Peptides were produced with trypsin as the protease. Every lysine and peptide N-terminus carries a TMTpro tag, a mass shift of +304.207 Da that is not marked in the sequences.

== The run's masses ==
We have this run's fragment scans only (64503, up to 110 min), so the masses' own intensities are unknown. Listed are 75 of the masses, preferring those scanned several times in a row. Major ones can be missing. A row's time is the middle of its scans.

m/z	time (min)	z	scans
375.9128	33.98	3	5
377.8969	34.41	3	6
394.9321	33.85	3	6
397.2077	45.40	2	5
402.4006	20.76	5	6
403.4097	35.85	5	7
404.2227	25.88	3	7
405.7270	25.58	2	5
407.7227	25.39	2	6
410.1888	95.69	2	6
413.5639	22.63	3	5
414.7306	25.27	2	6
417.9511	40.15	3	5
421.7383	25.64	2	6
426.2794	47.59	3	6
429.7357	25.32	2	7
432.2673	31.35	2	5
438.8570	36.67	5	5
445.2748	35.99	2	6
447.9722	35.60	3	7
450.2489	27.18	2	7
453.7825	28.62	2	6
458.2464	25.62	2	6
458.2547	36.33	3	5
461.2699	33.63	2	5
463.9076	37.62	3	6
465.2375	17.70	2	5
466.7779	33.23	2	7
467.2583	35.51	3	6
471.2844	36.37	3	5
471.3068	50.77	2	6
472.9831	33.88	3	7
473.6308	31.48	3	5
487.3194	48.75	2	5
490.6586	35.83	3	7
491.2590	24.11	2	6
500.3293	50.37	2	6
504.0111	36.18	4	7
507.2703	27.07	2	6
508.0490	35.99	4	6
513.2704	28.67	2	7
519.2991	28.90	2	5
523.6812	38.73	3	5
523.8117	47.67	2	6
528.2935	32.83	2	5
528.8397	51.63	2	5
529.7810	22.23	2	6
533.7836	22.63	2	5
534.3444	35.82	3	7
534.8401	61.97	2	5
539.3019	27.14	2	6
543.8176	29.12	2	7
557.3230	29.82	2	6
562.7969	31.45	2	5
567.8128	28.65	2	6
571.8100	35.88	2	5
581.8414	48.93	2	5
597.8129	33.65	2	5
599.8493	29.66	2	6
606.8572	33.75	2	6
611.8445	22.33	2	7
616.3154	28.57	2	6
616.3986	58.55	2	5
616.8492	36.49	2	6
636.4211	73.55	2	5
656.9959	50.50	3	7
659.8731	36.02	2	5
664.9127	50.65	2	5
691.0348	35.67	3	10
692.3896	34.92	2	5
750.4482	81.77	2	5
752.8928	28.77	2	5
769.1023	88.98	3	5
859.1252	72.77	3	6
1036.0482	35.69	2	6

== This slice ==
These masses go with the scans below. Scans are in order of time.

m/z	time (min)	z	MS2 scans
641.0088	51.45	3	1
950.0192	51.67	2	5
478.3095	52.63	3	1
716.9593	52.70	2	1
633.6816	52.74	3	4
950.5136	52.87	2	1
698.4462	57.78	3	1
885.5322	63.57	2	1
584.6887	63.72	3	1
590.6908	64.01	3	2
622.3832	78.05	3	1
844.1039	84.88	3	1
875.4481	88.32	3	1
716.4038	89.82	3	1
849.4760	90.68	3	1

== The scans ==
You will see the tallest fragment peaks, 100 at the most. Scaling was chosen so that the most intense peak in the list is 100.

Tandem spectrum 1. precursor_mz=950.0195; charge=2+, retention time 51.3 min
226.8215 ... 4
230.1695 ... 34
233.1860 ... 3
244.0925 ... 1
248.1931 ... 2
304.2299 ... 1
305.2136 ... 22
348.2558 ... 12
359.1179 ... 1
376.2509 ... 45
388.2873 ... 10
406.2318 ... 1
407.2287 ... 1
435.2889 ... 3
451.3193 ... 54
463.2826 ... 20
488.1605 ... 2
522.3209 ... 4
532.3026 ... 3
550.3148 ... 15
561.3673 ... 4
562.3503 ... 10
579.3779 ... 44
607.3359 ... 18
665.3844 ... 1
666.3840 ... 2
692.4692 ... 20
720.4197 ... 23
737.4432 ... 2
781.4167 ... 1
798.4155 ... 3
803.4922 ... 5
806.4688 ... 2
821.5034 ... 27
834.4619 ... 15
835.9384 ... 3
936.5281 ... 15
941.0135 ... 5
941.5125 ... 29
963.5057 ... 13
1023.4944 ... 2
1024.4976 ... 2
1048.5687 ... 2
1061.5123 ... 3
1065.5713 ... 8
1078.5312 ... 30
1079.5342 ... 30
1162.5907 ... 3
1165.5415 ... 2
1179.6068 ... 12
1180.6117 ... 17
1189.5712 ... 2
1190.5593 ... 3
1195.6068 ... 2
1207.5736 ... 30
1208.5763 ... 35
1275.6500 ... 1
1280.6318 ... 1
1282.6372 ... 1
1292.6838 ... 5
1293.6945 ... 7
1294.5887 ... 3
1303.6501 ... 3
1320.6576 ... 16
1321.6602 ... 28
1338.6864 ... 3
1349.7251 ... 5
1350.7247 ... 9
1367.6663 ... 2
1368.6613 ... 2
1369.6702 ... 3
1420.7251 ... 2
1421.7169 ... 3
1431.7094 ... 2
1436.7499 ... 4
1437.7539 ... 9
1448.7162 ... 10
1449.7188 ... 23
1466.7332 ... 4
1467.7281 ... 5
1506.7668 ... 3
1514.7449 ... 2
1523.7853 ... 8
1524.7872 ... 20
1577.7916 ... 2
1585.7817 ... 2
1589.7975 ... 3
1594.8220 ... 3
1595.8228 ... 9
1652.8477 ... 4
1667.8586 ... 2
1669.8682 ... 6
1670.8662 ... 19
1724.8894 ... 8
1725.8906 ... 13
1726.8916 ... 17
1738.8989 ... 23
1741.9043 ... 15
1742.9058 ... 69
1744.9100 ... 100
Peak identities:
451.3193	y1
579.3779	y2
821.5034	y4
936.5281	y5
1065.5713	y6
1179.6068	y7
1349.7251	y9
1436.7499	y10
1523.7853	y11
376.2509	b1
463.2826	b2
550.3148	b3
607.3359	b4
720.4197	b5
834.4619	b6
963.5057	b7
1078.5312	b8
1207.5736	b9
1320.6576	b10
1448.7162	b11
561.3673	y2-H2O
562.3503	y2-NH3
803.4922	y4-H2O
1162.5907	y7-NH3
1506.7668	y11-NH3
532.3026	b3-H2O
1061.5123	b8-NH3
1189.5712	b9-H2O
348.2558	a1
435.2889	a2
522.3209	a3
806.4688	a6
1420.7251	a11
941.0135	p-H2O(2+)
941.5125	p-NH3(2+)
244.0925	int. NE
359.1179	int. NED
488.1605	int. NEDE
305.2136	intact tag
1079.5342	b8 M+1
1180.6117	y7 M+1
1208.5763	b9 M+1
1421.7169	a11 M+1
ID: ASSGLNEDEIQK
Assignment confidence: 0.99

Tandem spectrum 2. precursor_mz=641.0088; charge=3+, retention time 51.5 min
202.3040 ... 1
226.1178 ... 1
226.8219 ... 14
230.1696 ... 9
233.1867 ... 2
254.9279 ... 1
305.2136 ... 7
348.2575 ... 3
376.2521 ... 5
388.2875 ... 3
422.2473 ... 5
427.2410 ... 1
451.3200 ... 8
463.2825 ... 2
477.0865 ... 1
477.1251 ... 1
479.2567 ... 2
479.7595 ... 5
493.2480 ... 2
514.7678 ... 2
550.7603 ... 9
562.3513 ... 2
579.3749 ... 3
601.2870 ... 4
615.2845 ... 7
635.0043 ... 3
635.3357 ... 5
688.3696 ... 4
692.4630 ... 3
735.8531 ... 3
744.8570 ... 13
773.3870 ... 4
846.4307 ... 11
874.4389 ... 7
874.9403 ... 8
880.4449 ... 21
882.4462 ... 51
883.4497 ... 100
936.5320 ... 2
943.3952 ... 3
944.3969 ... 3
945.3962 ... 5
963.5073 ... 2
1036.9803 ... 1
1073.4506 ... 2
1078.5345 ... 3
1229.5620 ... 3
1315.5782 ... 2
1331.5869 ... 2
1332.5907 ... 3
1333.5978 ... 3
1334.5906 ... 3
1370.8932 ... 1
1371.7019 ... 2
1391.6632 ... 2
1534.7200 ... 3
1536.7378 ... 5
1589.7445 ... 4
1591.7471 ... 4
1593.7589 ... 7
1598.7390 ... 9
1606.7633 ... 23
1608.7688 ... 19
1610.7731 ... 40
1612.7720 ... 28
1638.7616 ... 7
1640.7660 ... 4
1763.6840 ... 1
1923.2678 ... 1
Peak identities:
451.3200	y1
579.3749	y2
692.4630	y3
422.2473	y4(2+)
479.7595	y5(2+)
1371.7019	y9
773.3870	y11(2+)
376.2521	b1
463.2825	b2
963.5073	b7
1078.5345	b8
1229.5620	b9
562.3513	y2-NH3
348.2575	a1
635.0043	p-H2O(3+)
635.3357	p-NH3(3+)
305.2136	intact tag
ID: ASSGLNEDEIQK with a sodium ion in place of a proton (+21.982 Da) (unlocalised)
Assignment confidence: 0.40

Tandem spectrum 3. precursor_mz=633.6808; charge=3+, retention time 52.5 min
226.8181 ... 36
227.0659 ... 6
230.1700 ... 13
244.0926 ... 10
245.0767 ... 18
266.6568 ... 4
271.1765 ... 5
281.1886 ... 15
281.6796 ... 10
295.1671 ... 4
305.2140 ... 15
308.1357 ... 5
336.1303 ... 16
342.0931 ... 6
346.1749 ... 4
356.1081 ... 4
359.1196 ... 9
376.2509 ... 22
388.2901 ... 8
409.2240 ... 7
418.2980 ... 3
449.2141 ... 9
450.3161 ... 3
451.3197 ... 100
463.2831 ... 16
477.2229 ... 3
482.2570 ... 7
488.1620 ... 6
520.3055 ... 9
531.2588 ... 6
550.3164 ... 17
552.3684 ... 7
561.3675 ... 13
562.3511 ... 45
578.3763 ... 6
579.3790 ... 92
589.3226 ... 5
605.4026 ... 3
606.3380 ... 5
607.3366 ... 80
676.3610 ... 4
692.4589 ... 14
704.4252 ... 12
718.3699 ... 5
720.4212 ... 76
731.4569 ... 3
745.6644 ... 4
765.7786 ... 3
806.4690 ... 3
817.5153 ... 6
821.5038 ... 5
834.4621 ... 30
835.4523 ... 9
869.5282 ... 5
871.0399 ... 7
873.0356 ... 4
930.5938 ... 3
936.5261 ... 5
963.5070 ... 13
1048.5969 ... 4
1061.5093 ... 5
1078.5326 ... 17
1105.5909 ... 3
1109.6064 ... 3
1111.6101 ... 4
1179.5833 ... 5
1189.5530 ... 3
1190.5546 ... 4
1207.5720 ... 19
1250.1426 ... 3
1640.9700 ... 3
The same neutral mass as scan 1, at another charge. The peaks in common include that scan's b6, b7, b8, b9, y1, y2, y4 and y5.
Peak identities:
451.3197	y1
579.3790	y2
692.4589	y3
821.5038	y4
936.5261	y5
376.2509	b1
463.2831	b2
550.3164	b3
607.3366	b4
720.4212	b5
834.4621	b6
963.5070	b7
1078.5326	b8
1207.5720	b9
561.3675	y2-H2O
562.3511	y2-NH3
281.6796	y2-NH3(2+)
589.3226	b4-H2O
1061.5093	b8-NH3
1190.5546	b9-NH3
806.4690	a6
1179.5833	a9
227.0659	int. ED-H2O
244.0926	int. NE
245.0767	int. ED
359.1196	int. NED
488.1620	int. NEDE
305.2140	intact tag
ID: ASSGLNEDEIQK
Assignment confidence: 0.99

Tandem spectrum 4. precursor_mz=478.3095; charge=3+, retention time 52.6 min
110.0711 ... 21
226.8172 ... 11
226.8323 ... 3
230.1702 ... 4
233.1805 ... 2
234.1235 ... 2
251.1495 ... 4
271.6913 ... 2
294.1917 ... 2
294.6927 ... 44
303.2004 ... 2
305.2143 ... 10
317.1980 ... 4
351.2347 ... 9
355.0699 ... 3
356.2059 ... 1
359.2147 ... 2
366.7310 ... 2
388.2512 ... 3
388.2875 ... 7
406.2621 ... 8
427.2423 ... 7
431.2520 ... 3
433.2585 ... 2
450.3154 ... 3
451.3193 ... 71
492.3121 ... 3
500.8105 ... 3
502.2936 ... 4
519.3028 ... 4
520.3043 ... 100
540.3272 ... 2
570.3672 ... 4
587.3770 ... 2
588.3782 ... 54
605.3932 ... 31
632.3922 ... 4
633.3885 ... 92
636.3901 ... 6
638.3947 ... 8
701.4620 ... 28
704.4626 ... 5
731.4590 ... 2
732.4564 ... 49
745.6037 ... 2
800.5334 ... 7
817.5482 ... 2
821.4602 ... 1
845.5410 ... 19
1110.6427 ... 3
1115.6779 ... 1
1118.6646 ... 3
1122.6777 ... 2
Peak identities:
451.3193	y1
588.3782	y2
294.6927	y2(2+)
701.4620	y3
351.2347	y3(2+)
800.5334	y4
406.2621	b1
520.3043	b2
633.3885	b3
732.4564	b4
845.5410	b5
570.3672	y2-H2O
502.2936	b2-H2O
492.3121	a2
605.3932	a3
704.4626	a4
817.5482	a5
251.1495	int. LH
110.0711	immonium H
305.2143	intact tag
ID: TNIVLHK
Assignment confidence: 0.99

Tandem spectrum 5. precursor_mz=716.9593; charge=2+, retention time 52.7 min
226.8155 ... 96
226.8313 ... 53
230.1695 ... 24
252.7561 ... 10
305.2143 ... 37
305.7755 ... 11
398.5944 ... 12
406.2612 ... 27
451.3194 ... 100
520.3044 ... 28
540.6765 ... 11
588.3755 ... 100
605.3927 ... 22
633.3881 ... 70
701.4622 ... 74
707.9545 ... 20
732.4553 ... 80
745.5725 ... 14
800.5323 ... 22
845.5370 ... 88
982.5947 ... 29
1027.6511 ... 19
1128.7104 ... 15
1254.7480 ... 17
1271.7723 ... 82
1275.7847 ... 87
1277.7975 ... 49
The same neutral mass as scan 4, in a different charge state and at about the same time. Recurring here: that scan's b2, b3, b4, b5, y1, y2, y3 and y4.
Peak identities:
451.3194	y1
588.3755	y2
701.4622	y3
800.5323	y4
1027.6511	y6
406.2612	b1
520.3044	b2
633.3881	b3
732.4553	b4
845.5370	b5
982.5947	b6
605.3927	a3
707.9545	p-H2O(2+)
305.2143	intact tag
ID: TNIVLHK
Assignment confidence: 0.99

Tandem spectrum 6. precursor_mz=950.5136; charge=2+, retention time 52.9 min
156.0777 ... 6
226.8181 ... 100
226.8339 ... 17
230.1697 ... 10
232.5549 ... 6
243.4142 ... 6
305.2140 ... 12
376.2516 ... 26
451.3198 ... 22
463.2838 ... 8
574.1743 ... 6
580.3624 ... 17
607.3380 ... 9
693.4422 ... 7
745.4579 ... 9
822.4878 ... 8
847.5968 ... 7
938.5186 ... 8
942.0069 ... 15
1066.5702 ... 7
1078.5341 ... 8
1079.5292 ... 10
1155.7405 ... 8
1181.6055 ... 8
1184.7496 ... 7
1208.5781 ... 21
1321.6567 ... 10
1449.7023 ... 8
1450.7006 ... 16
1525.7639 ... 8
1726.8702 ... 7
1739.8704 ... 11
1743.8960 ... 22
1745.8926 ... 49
Compared with scan 1, the neutral mass is about 0.99 Da heavier. Shared peaks include scan 1's b1, b2, b4, b8 and y1. Moved by the same mass: that scan's b11 to 1449.7023, y2 to 580.3624, y4 to 822.4878.
Peak identities:
451.3198	y1
580.3624	y2
693.4422	y3
822.4878	y4
376.2516	b1
463.2838	b2
607.3380	b4
1078.5341	b8
1449.7023	b11
942.0069	p-NH3(2+)
305.2140	intact tag
1079.5292	b8 M+1
ID: ASSGLNEDEIQ[Deamidated]K
Assignment confidence: 0.99

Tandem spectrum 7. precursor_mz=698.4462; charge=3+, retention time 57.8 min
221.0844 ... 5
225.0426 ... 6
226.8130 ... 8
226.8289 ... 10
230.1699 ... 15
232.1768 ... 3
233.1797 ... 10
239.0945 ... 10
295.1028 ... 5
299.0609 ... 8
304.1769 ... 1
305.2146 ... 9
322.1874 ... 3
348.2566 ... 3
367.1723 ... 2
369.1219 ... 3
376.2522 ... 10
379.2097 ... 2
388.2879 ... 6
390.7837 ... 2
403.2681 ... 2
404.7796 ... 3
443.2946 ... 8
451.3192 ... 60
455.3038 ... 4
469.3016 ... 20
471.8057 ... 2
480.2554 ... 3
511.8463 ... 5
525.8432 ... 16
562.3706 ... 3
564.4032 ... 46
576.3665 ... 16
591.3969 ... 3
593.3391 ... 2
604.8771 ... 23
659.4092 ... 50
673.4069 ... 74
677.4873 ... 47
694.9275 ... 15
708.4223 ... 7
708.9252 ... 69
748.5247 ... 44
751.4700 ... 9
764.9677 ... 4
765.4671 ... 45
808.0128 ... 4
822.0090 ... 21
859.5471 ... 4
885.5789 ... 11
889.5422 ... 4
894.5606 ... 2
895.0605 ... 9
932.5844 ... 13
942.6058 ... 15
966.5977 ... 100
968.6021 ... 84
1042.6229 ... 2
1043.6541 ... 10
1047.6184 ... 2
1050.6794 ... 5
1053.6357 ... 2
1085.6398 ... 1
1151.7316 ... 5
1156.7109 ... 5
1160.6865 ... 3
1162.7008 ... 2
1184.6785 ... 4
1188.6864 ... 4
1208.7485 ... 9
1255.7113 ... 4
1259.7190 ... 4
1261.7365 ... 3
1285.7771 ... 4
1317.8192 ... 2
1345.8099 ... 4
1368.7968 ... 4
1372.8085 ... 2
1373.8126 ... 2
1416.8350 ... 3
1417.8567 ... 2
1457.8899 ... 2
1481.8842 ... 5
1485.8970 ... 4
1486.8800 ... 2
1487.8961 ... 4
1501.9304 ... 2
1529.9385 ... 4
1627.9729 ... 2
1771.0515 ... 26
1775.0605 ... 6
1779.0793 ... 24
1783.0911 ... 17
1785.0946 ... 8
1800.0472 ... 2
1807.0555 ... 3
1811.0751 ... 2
Peak identities:
451.3192	y1
564.4032	y2
677.4873	y3
748.5247	y4
885.5789	y5
443.2946	y5(2+)
942.6058	y6
471.8057	y6(2+)
1043.6541	y7
1285.7771	y9
859.5471	y10(2+)
376.2522	b1
404.7796	b2(2+)
469.3016	b3(2+)
1050.6794	b4
525.8432	b4(2+)
1151.7316	b5
576.3665	b5(2+)
1208.7485	b6
604.8771	b6(2+)
1345.8099	b7
673.4069	b7(2+)
1416.8350	b8
708.9252	b8(2+)
1529.9385	b9
765.4671	b9(2+)
822.0090	b10(2+)
348.2566	a1
1317.8192	a7
1501.9304	a9
322.1874	int. HAL
367.1723	int. TGHA
379.2097	int. GHAL
305.2146	intact tag
ID: AKELTGHALLK
Assignment confidence: 0.99

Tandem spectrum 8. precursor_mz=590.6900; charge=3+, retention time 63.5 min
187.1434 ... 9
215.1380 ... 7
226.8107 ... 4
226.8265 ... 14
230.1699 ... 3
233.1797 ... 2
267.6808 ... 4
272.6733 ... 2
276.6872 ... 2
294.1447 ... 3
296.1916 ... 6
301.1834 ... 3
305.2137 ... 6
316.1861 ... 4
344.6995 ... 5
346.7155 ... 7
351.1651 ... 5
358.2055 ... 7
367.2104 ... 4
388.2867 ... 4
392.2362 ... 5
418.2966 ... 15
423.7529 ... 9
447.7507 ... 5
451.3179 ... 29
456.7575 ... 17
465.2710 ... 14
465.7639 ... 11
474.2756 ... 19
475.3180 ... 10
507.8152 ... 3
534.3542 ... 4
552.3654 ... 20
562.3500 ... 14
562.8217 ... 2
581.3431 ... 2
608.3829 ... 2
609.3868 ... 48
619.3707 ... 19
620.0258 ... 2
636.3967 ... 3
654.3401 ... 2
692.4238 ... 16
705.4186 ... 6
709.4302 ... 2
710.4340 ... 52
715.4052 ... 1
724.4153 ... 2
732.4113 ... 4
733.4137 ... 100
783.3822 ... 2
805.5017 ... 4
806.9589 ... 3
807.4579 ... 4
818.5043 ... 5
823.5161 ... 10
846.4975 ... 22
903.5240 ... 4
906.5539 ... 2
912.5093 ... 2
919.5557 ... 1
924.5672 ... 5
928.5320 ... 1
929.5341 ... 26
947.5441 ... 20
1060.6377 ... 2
Peak identities:
451.3179	y1
552.3654	y2
276.6872	y2(2+)
609.3868	y3
710.4340	y4
823.5161	y5
924.5672	y6
418.2966	b1
475.3180	b2
562.3500	b3
619.3707	b4
733.4137	b5
846.4975	b6
947.5441	b7
1060.6377	b8
267.6808	y2-H2O(2+)
296.1916	y3-H2O(2+)
692.4238	y4-H2O
346.7155	y4-H2O(2+)
805.5017	y5-H2O
906.5539	y6-H2O
715.4052	b5-H2O
929.5341	b7-H2O
534.3542	a3
705.4186	a5
818.5043	a6
919.5557	a7
187.1434	int. IT-CO
215.1380	int. IT
316.1861	int. TIT
305.2137	intact tag
ID: LGSGNITITGTK
Assignment confidence: 0.99

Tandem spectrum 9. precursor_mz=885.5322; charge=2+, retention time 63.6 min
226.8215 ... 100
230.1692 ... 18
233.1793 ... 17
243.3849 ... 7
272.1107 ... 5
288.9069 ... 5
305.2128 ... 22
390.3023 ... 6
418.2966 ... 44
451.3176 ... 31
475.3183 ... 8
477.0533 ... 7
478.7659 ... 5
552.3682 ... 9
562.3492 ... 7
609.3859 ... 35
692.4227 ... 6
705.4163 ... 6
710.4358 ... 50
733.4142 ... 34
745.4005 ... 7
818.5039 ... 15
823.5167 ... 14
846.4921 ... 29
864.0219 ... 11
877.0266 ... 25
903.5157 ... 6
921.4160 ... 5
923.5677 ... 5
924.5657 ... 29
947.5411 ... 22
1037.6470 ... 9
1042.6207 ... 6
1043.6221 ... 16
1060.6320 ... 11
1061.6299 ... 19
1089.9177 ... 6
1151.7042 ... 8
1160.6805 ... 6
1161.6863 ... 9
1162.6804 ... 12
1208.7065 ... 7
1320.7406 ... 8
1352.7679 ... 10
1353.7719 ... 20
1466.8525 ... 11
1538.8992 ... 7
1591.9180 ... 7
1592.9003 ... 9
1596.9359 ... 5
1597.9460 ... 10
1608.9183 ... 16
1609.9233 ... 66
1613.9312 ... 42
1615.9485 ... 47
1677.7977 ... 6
Same neutral mass as scan 8, at another charge and at about the same time. Recurring here: scan 8's b7, b8, y1, y2, y3, y4, y5 and y6.
Peak identities:
451.3176	y1
552.3682	y2
609.3859	y3
710.4358	y4
823.5167	y5
924.5657	y6
1037.6470	y7
1151.7042	y8
1208.7065	y9
1352.7679	y11
418.2966	b1
475.3183	b2
562.3492	b3
733.4142	b5
846.4921	b6
947.5411	b7
1060.6320	b8
1161.6863	b9
692.4227	y4-H2O
1042.6207	b8-H2O
390.3023	a1
705.4163	a5
818.5039	a6
877.0266	p-NH3(2+)
305.2128	intact tag
1162.6804	b9 M+1
ID: LGSGNITITGTK
Assignment confidence: 0.99

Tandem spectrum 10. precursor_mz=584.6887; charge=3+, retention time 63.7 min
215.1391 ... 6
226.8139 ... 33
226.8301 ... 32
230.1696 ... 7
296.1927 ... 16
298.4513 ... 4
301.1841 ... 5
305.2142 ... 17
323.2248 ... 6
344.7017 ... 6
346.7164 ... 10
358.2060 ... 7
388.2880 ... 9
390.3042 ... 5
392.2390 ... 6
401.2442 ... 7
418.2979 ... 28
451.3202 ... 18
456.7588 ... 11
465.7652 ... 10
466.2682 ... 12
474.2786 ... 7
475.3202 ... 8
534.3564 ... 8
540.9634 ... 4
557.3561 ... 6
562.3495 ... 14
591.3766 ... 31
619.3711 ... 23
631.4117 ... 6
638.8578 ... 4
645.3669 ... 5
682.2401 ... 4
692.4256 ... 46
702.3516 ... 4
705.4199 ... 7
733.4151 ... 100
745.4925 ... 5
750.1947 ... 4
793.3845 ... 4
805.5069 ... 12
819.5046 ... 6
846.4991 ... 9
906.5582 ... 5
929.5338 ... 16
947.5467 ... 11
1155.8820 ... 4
Relative to scan 8, the neutral mass is about 18.00 Da lighter. Recurring here: scan 8's b1, b2, b3, b4, b5, b6, b7 and y1. Shifted by that mass: that scan's y2 to 534.3564, y3 to 591.3766, y4 to 692.4256, y5 to 805.5069, y6 to 906.5582.
Peak identities:
451.3202	y1
534.3564	y2
591.3766	y3
296.1927	y3(2+)
692.4256	y4
346.7164	y4(2+)
805.5069	y5
906.5582	y6
418.2979	b1
475.3202	b2
562.3495	b3
619.3711	b4
733.4151	b5
846.4991	b6
947.5467	b7
929.5338	b7-H2O
390.3042	a1
705.4199	a5
215.1391	int. IT
305.2142	intact tag
ID: LGSGNITITGT[Dehydrated]K
Assignment confidence: 0.90

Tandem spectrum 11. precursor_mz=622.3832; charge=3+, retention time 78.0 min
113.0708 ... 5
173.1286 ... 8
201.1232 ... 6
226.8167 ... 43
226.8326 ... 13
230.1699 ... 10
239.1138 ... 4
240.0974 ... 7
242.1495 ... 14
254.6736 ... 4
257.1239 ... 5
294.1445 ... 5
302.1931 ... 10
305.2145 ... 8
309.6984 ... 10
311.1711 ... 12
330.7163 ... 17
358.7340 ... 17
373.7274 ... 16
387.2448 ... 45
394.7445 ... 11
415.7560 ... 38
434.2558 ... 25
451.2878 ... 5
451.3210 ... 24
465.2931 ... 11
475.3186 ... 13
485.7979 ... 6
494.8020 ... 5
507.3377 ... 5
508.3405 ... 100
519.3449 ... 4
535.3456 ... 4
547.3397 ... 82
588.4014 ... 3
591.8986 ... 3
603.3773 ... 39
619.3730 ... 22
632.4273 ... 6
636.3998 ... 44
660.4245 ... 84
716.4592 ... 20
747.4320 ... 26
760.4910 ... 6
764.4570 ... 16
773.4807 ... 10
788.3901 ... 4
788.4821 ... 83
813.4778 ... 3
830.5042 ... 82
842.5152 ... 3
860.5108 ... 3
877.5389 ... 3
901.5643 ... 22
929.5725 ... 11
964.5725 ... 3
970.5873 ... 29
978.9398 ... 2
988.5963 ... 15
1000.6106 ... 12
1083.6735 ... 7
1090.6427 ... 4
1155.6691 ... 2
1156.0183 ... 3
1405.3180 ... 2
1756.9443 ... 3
Peak identities:
451.3210	y1
508.3405	y2
254.6736	y2(2+)
636.3998	y3
764.4570	y4
877.5389	y5
964.5725	y6
434.2558	b1
547.3397	b2
660.4245	b3
788.4821	b4
901.5643	b5
988.5963	b6
619.3730	y3-NH3
747.4320	y4-NH3
860.5108	y5-NH3
970.5873	b6-H2O
1083.6735	b7-H2O
519.3449	a2
632.4273	a3
760.4910	a4
173.1286	int. LS-CO
201.1232	int. LS
242.1495	int. LQ
257.1239	int. QQ
305.2145	intact tag
ID: ELLQLSLQQGK
Assignment confidence: 0.99

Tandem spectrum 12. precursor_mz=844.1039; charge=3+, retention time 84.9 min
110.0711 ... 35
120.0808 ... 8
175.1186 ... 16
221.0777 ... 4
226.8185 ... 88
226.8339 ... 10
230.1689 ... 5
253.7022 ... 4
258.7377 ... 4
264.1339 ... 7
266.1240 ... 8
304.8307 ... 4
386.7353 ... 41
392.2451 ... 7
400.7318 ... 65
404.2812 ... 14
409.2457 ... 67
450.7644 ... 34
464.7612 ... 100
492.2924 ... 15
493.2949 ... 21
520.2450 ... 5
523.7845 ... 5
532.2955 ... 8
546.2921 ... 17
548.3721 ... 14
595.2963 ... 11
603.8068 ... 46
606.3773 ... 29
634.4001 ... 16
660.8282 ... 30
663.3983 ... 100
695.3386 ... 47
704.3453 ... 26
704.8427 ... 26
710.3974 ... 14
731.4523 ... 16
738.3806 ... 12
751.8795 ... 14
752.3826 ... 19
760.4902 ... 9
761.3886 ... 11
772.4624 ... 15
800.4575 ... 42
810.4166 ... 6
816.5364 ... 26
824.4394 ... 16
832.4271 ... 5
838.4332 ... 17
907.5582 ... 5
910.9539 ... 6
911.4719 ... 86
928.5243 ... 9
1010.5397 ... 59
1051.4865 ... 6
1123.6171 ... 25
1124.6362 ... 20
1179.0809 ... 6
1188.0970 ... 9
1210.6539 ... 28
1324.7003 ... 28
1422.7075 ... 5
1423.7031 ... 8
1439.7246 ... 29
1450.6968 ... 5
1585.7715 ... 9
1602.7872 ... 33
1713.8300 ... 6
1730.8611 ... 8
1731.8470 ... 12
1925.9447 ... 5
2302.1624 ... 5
Peak identities:
175.1186	y1
492.2924	y4
710.3974	y6
824.4394	y7
911.4719	y8
1010.5397	y9
1123.6171	y10
1210.6539	y11
1324.7003	y12
1439.7246	y13
1602.7872	y14
1730.8611	y15
392.2451	b1
493.2949	b2
606.3773	b3
663.3983	b4
800.4575	b5
400.7318	b5(2+)
464.7612	b6(2+)
546.2921	b7(2+)
603.8068	b8(2+)
660.8282	b9(2+)
704.3453	b10(2+)
810.4166	b12(2+)
910.9539	b14(2+)
1422.7075	y13-NH3
1585.7715	y14-NH3
1713.8300	y15-NH3
595.2963	b8-NH3(2+)
695.3386	b10-H2O(2+)
751.8795	b11-H2O(2+)
772.4624	a5
838.4332	p-NH3(3+)
266.1240	int. HQ
110.0711	immonium H
120.0808	immonium F
704.8427	b10(2+) M+1
752.3826	b11-H2O(2+) M+1
1423.7031	y13-NH3 M+1
ID: STLGHQYDNSLVSNAFGFLR
Assignment confidence: 0.99

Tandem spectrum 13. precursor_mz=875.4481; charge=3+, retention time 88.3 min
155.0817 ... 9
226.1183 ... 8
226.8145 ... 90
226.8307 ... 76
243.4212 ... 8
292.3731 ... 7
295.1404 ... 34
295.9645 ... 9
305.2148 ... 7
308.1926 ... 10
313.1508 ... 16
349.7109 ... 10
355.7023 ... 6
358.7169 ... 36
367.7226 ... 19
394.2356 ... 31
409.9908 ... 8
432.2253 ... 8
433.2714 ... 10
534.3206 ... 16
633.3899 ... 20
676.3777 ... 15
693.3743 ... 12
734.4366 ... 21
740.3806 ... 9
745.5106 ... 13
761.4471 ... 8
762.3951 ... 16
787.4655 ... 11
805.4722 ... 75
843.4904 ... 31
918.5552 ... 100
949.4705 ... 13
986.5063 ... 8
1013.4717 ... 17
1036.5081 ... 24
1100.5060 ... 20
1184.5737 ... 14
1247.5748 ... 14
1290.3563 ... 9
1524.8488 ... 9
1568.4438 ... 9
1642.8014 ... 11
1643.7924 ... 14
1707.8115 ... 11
Peak identities:
740.3806	y6
1013.4717	y9
1100.5060	y10
1247.5748	y11
433.2714	b1
534.3206	b2
633.3899	b3
734.4366	b4
805.4722	b5
918.5552	b6
1524.8488	b12
676.3777	y6-CH4SO
949.4705	y9-CH4SO
1036.5081	y10-CH4SO
787.4655	b5-H2O
226.1183	int. PGA
313.1508	int. PGAS
305.2148	intact tag
ID: QTVTALPGASFFSSADSFAM[Oxidation]IR
Assignment confidence: 0.90

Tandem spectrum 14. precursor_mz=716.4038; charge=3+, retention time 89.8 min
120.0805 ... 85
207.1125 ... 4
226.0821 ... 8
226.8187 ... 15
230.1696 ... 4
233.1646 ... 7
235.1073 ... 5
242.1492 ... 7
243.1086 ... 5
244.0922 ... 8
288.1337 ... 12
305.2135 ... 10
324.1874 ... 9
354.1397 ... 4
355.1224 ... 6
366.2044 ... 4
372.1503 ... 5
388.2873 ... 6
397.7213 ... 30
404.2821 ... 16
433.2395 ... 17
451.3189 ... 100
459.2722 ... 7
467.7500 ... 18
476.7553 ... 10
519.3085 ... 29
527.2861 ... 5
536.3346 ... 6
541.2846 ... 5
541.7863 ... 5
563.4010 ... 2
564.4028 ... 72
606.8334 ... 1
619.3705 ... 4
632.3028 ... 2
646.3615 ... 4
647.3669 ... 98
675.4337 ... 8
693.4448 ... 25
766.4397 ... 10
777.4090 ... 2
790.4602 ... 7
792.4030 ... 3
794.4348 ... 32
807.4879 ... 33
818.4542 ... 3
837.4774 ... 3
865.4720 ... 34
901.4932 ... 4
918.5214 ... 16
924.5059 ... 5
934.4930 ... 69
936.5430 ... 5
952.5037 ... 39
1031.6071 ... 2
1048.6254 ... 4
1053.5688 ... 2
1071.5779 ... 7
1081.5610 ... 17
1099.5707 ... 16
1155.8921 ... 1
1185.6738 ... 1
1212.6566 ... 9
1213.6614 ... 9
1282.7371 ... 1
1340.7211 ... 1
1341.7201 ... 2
Peak identities:
451.3189	y1
564.4028	y2
693.4448	y3
807.4879	y4
1048.6254	y6
1282.7371	y8
404.2821	b1
519.3085	b2
647.3669	b3
794.4348	b4
865.4720	b5
952.5037	b6
1099.5707	b7
1212.6566	b8
1340.7211	b9
675.4337	y3-H2O
790.4602	y4-NH3
918.5214	y5-NH3
459.2722	y5-H2O(2+)
1031.6071	y6-NH3
777.4090	b4-NH3
934.4930	b6-H2O
1081.5610	b7-H2O
619.3705	a3
766.4397	a4
837.4774	a5
924.5059	a6
1071.5779	a7
207.1125	int. SF-CO
235.1073	int. SF
242.1492	int. LQ
243.1086	int. QN
244.0922	int. DQ
354.1397	int. QNE-H2O
372.1503	int. QNE
120.0805	immonium F
305.2135	intact tag
1213.6614	b8 M+1
1341.7201	b9 M+1
ID: VDQFASFLQNELK
Assignment confidence: 0.99

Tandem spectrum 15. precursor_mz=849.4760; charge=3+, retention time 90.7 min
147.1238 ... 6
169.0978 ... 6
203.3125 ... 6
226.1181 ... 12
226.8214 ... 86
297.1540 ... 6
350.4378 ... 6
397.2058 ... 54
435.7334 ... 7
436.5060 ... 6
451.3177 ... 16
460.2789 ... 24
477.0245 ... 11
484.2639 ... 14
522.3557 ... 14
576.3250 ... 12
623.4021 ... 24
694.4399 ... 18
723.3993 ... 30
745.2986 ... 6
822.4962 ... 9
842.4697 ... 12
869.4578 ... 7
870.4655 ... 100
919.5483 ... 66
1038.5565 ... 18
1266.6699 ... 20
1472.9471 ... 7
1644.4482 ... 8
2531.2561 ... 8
Peak identities:
451.3177	y1
522.3557	y2
623.4021	y3
694.4399	y4
822.4962	y5
919.5483	y6
460.2789	y6(2+)
576.3250	b3
723.3993	b4
870.4655	b5
1038.5565	b7
1266.6699	b9
842.4697	a5
169.0978	int. PA
226.1181	int. PQ
297.1540	int. PQA
397.2058	int. PALD
ID: VDGFFPALDVYVPQATAK
Assignment confidence: 0.99

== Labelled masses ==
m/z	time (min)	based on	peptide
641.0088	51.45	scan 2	ASSGLNEDEIQK + a sodium ion in place of a proton (+21.982 Da) (site open) (only a guess)
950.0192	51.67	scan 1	ASSGLNEDEIQK
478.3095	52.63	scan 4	TNIVLHK
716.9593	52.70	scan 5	TNIVLHK
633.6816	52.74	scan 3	ASSGLNEDEIQK
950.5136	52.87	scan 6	ASSGLNEDEIQ[Deamidated]K
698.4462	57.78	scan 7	AKELTGHALLK
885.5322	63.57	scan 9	LGSGNITITGTK
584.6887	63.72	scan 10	LGSGNITITGT[Dehydrated]K
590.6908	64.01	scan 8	LGSGNITITGTK
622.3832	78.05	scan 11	ELLQLSLQQGK
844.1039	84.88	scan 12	STLGHQYDNSLVSNAFGFLR
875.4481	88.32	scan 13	QTVTALPGASFFSSADSFAM[Oxidation]IR
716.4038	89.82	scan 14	VDQFASFLQNELK
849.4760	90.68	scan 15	VDGFFPALDVYVPQATAK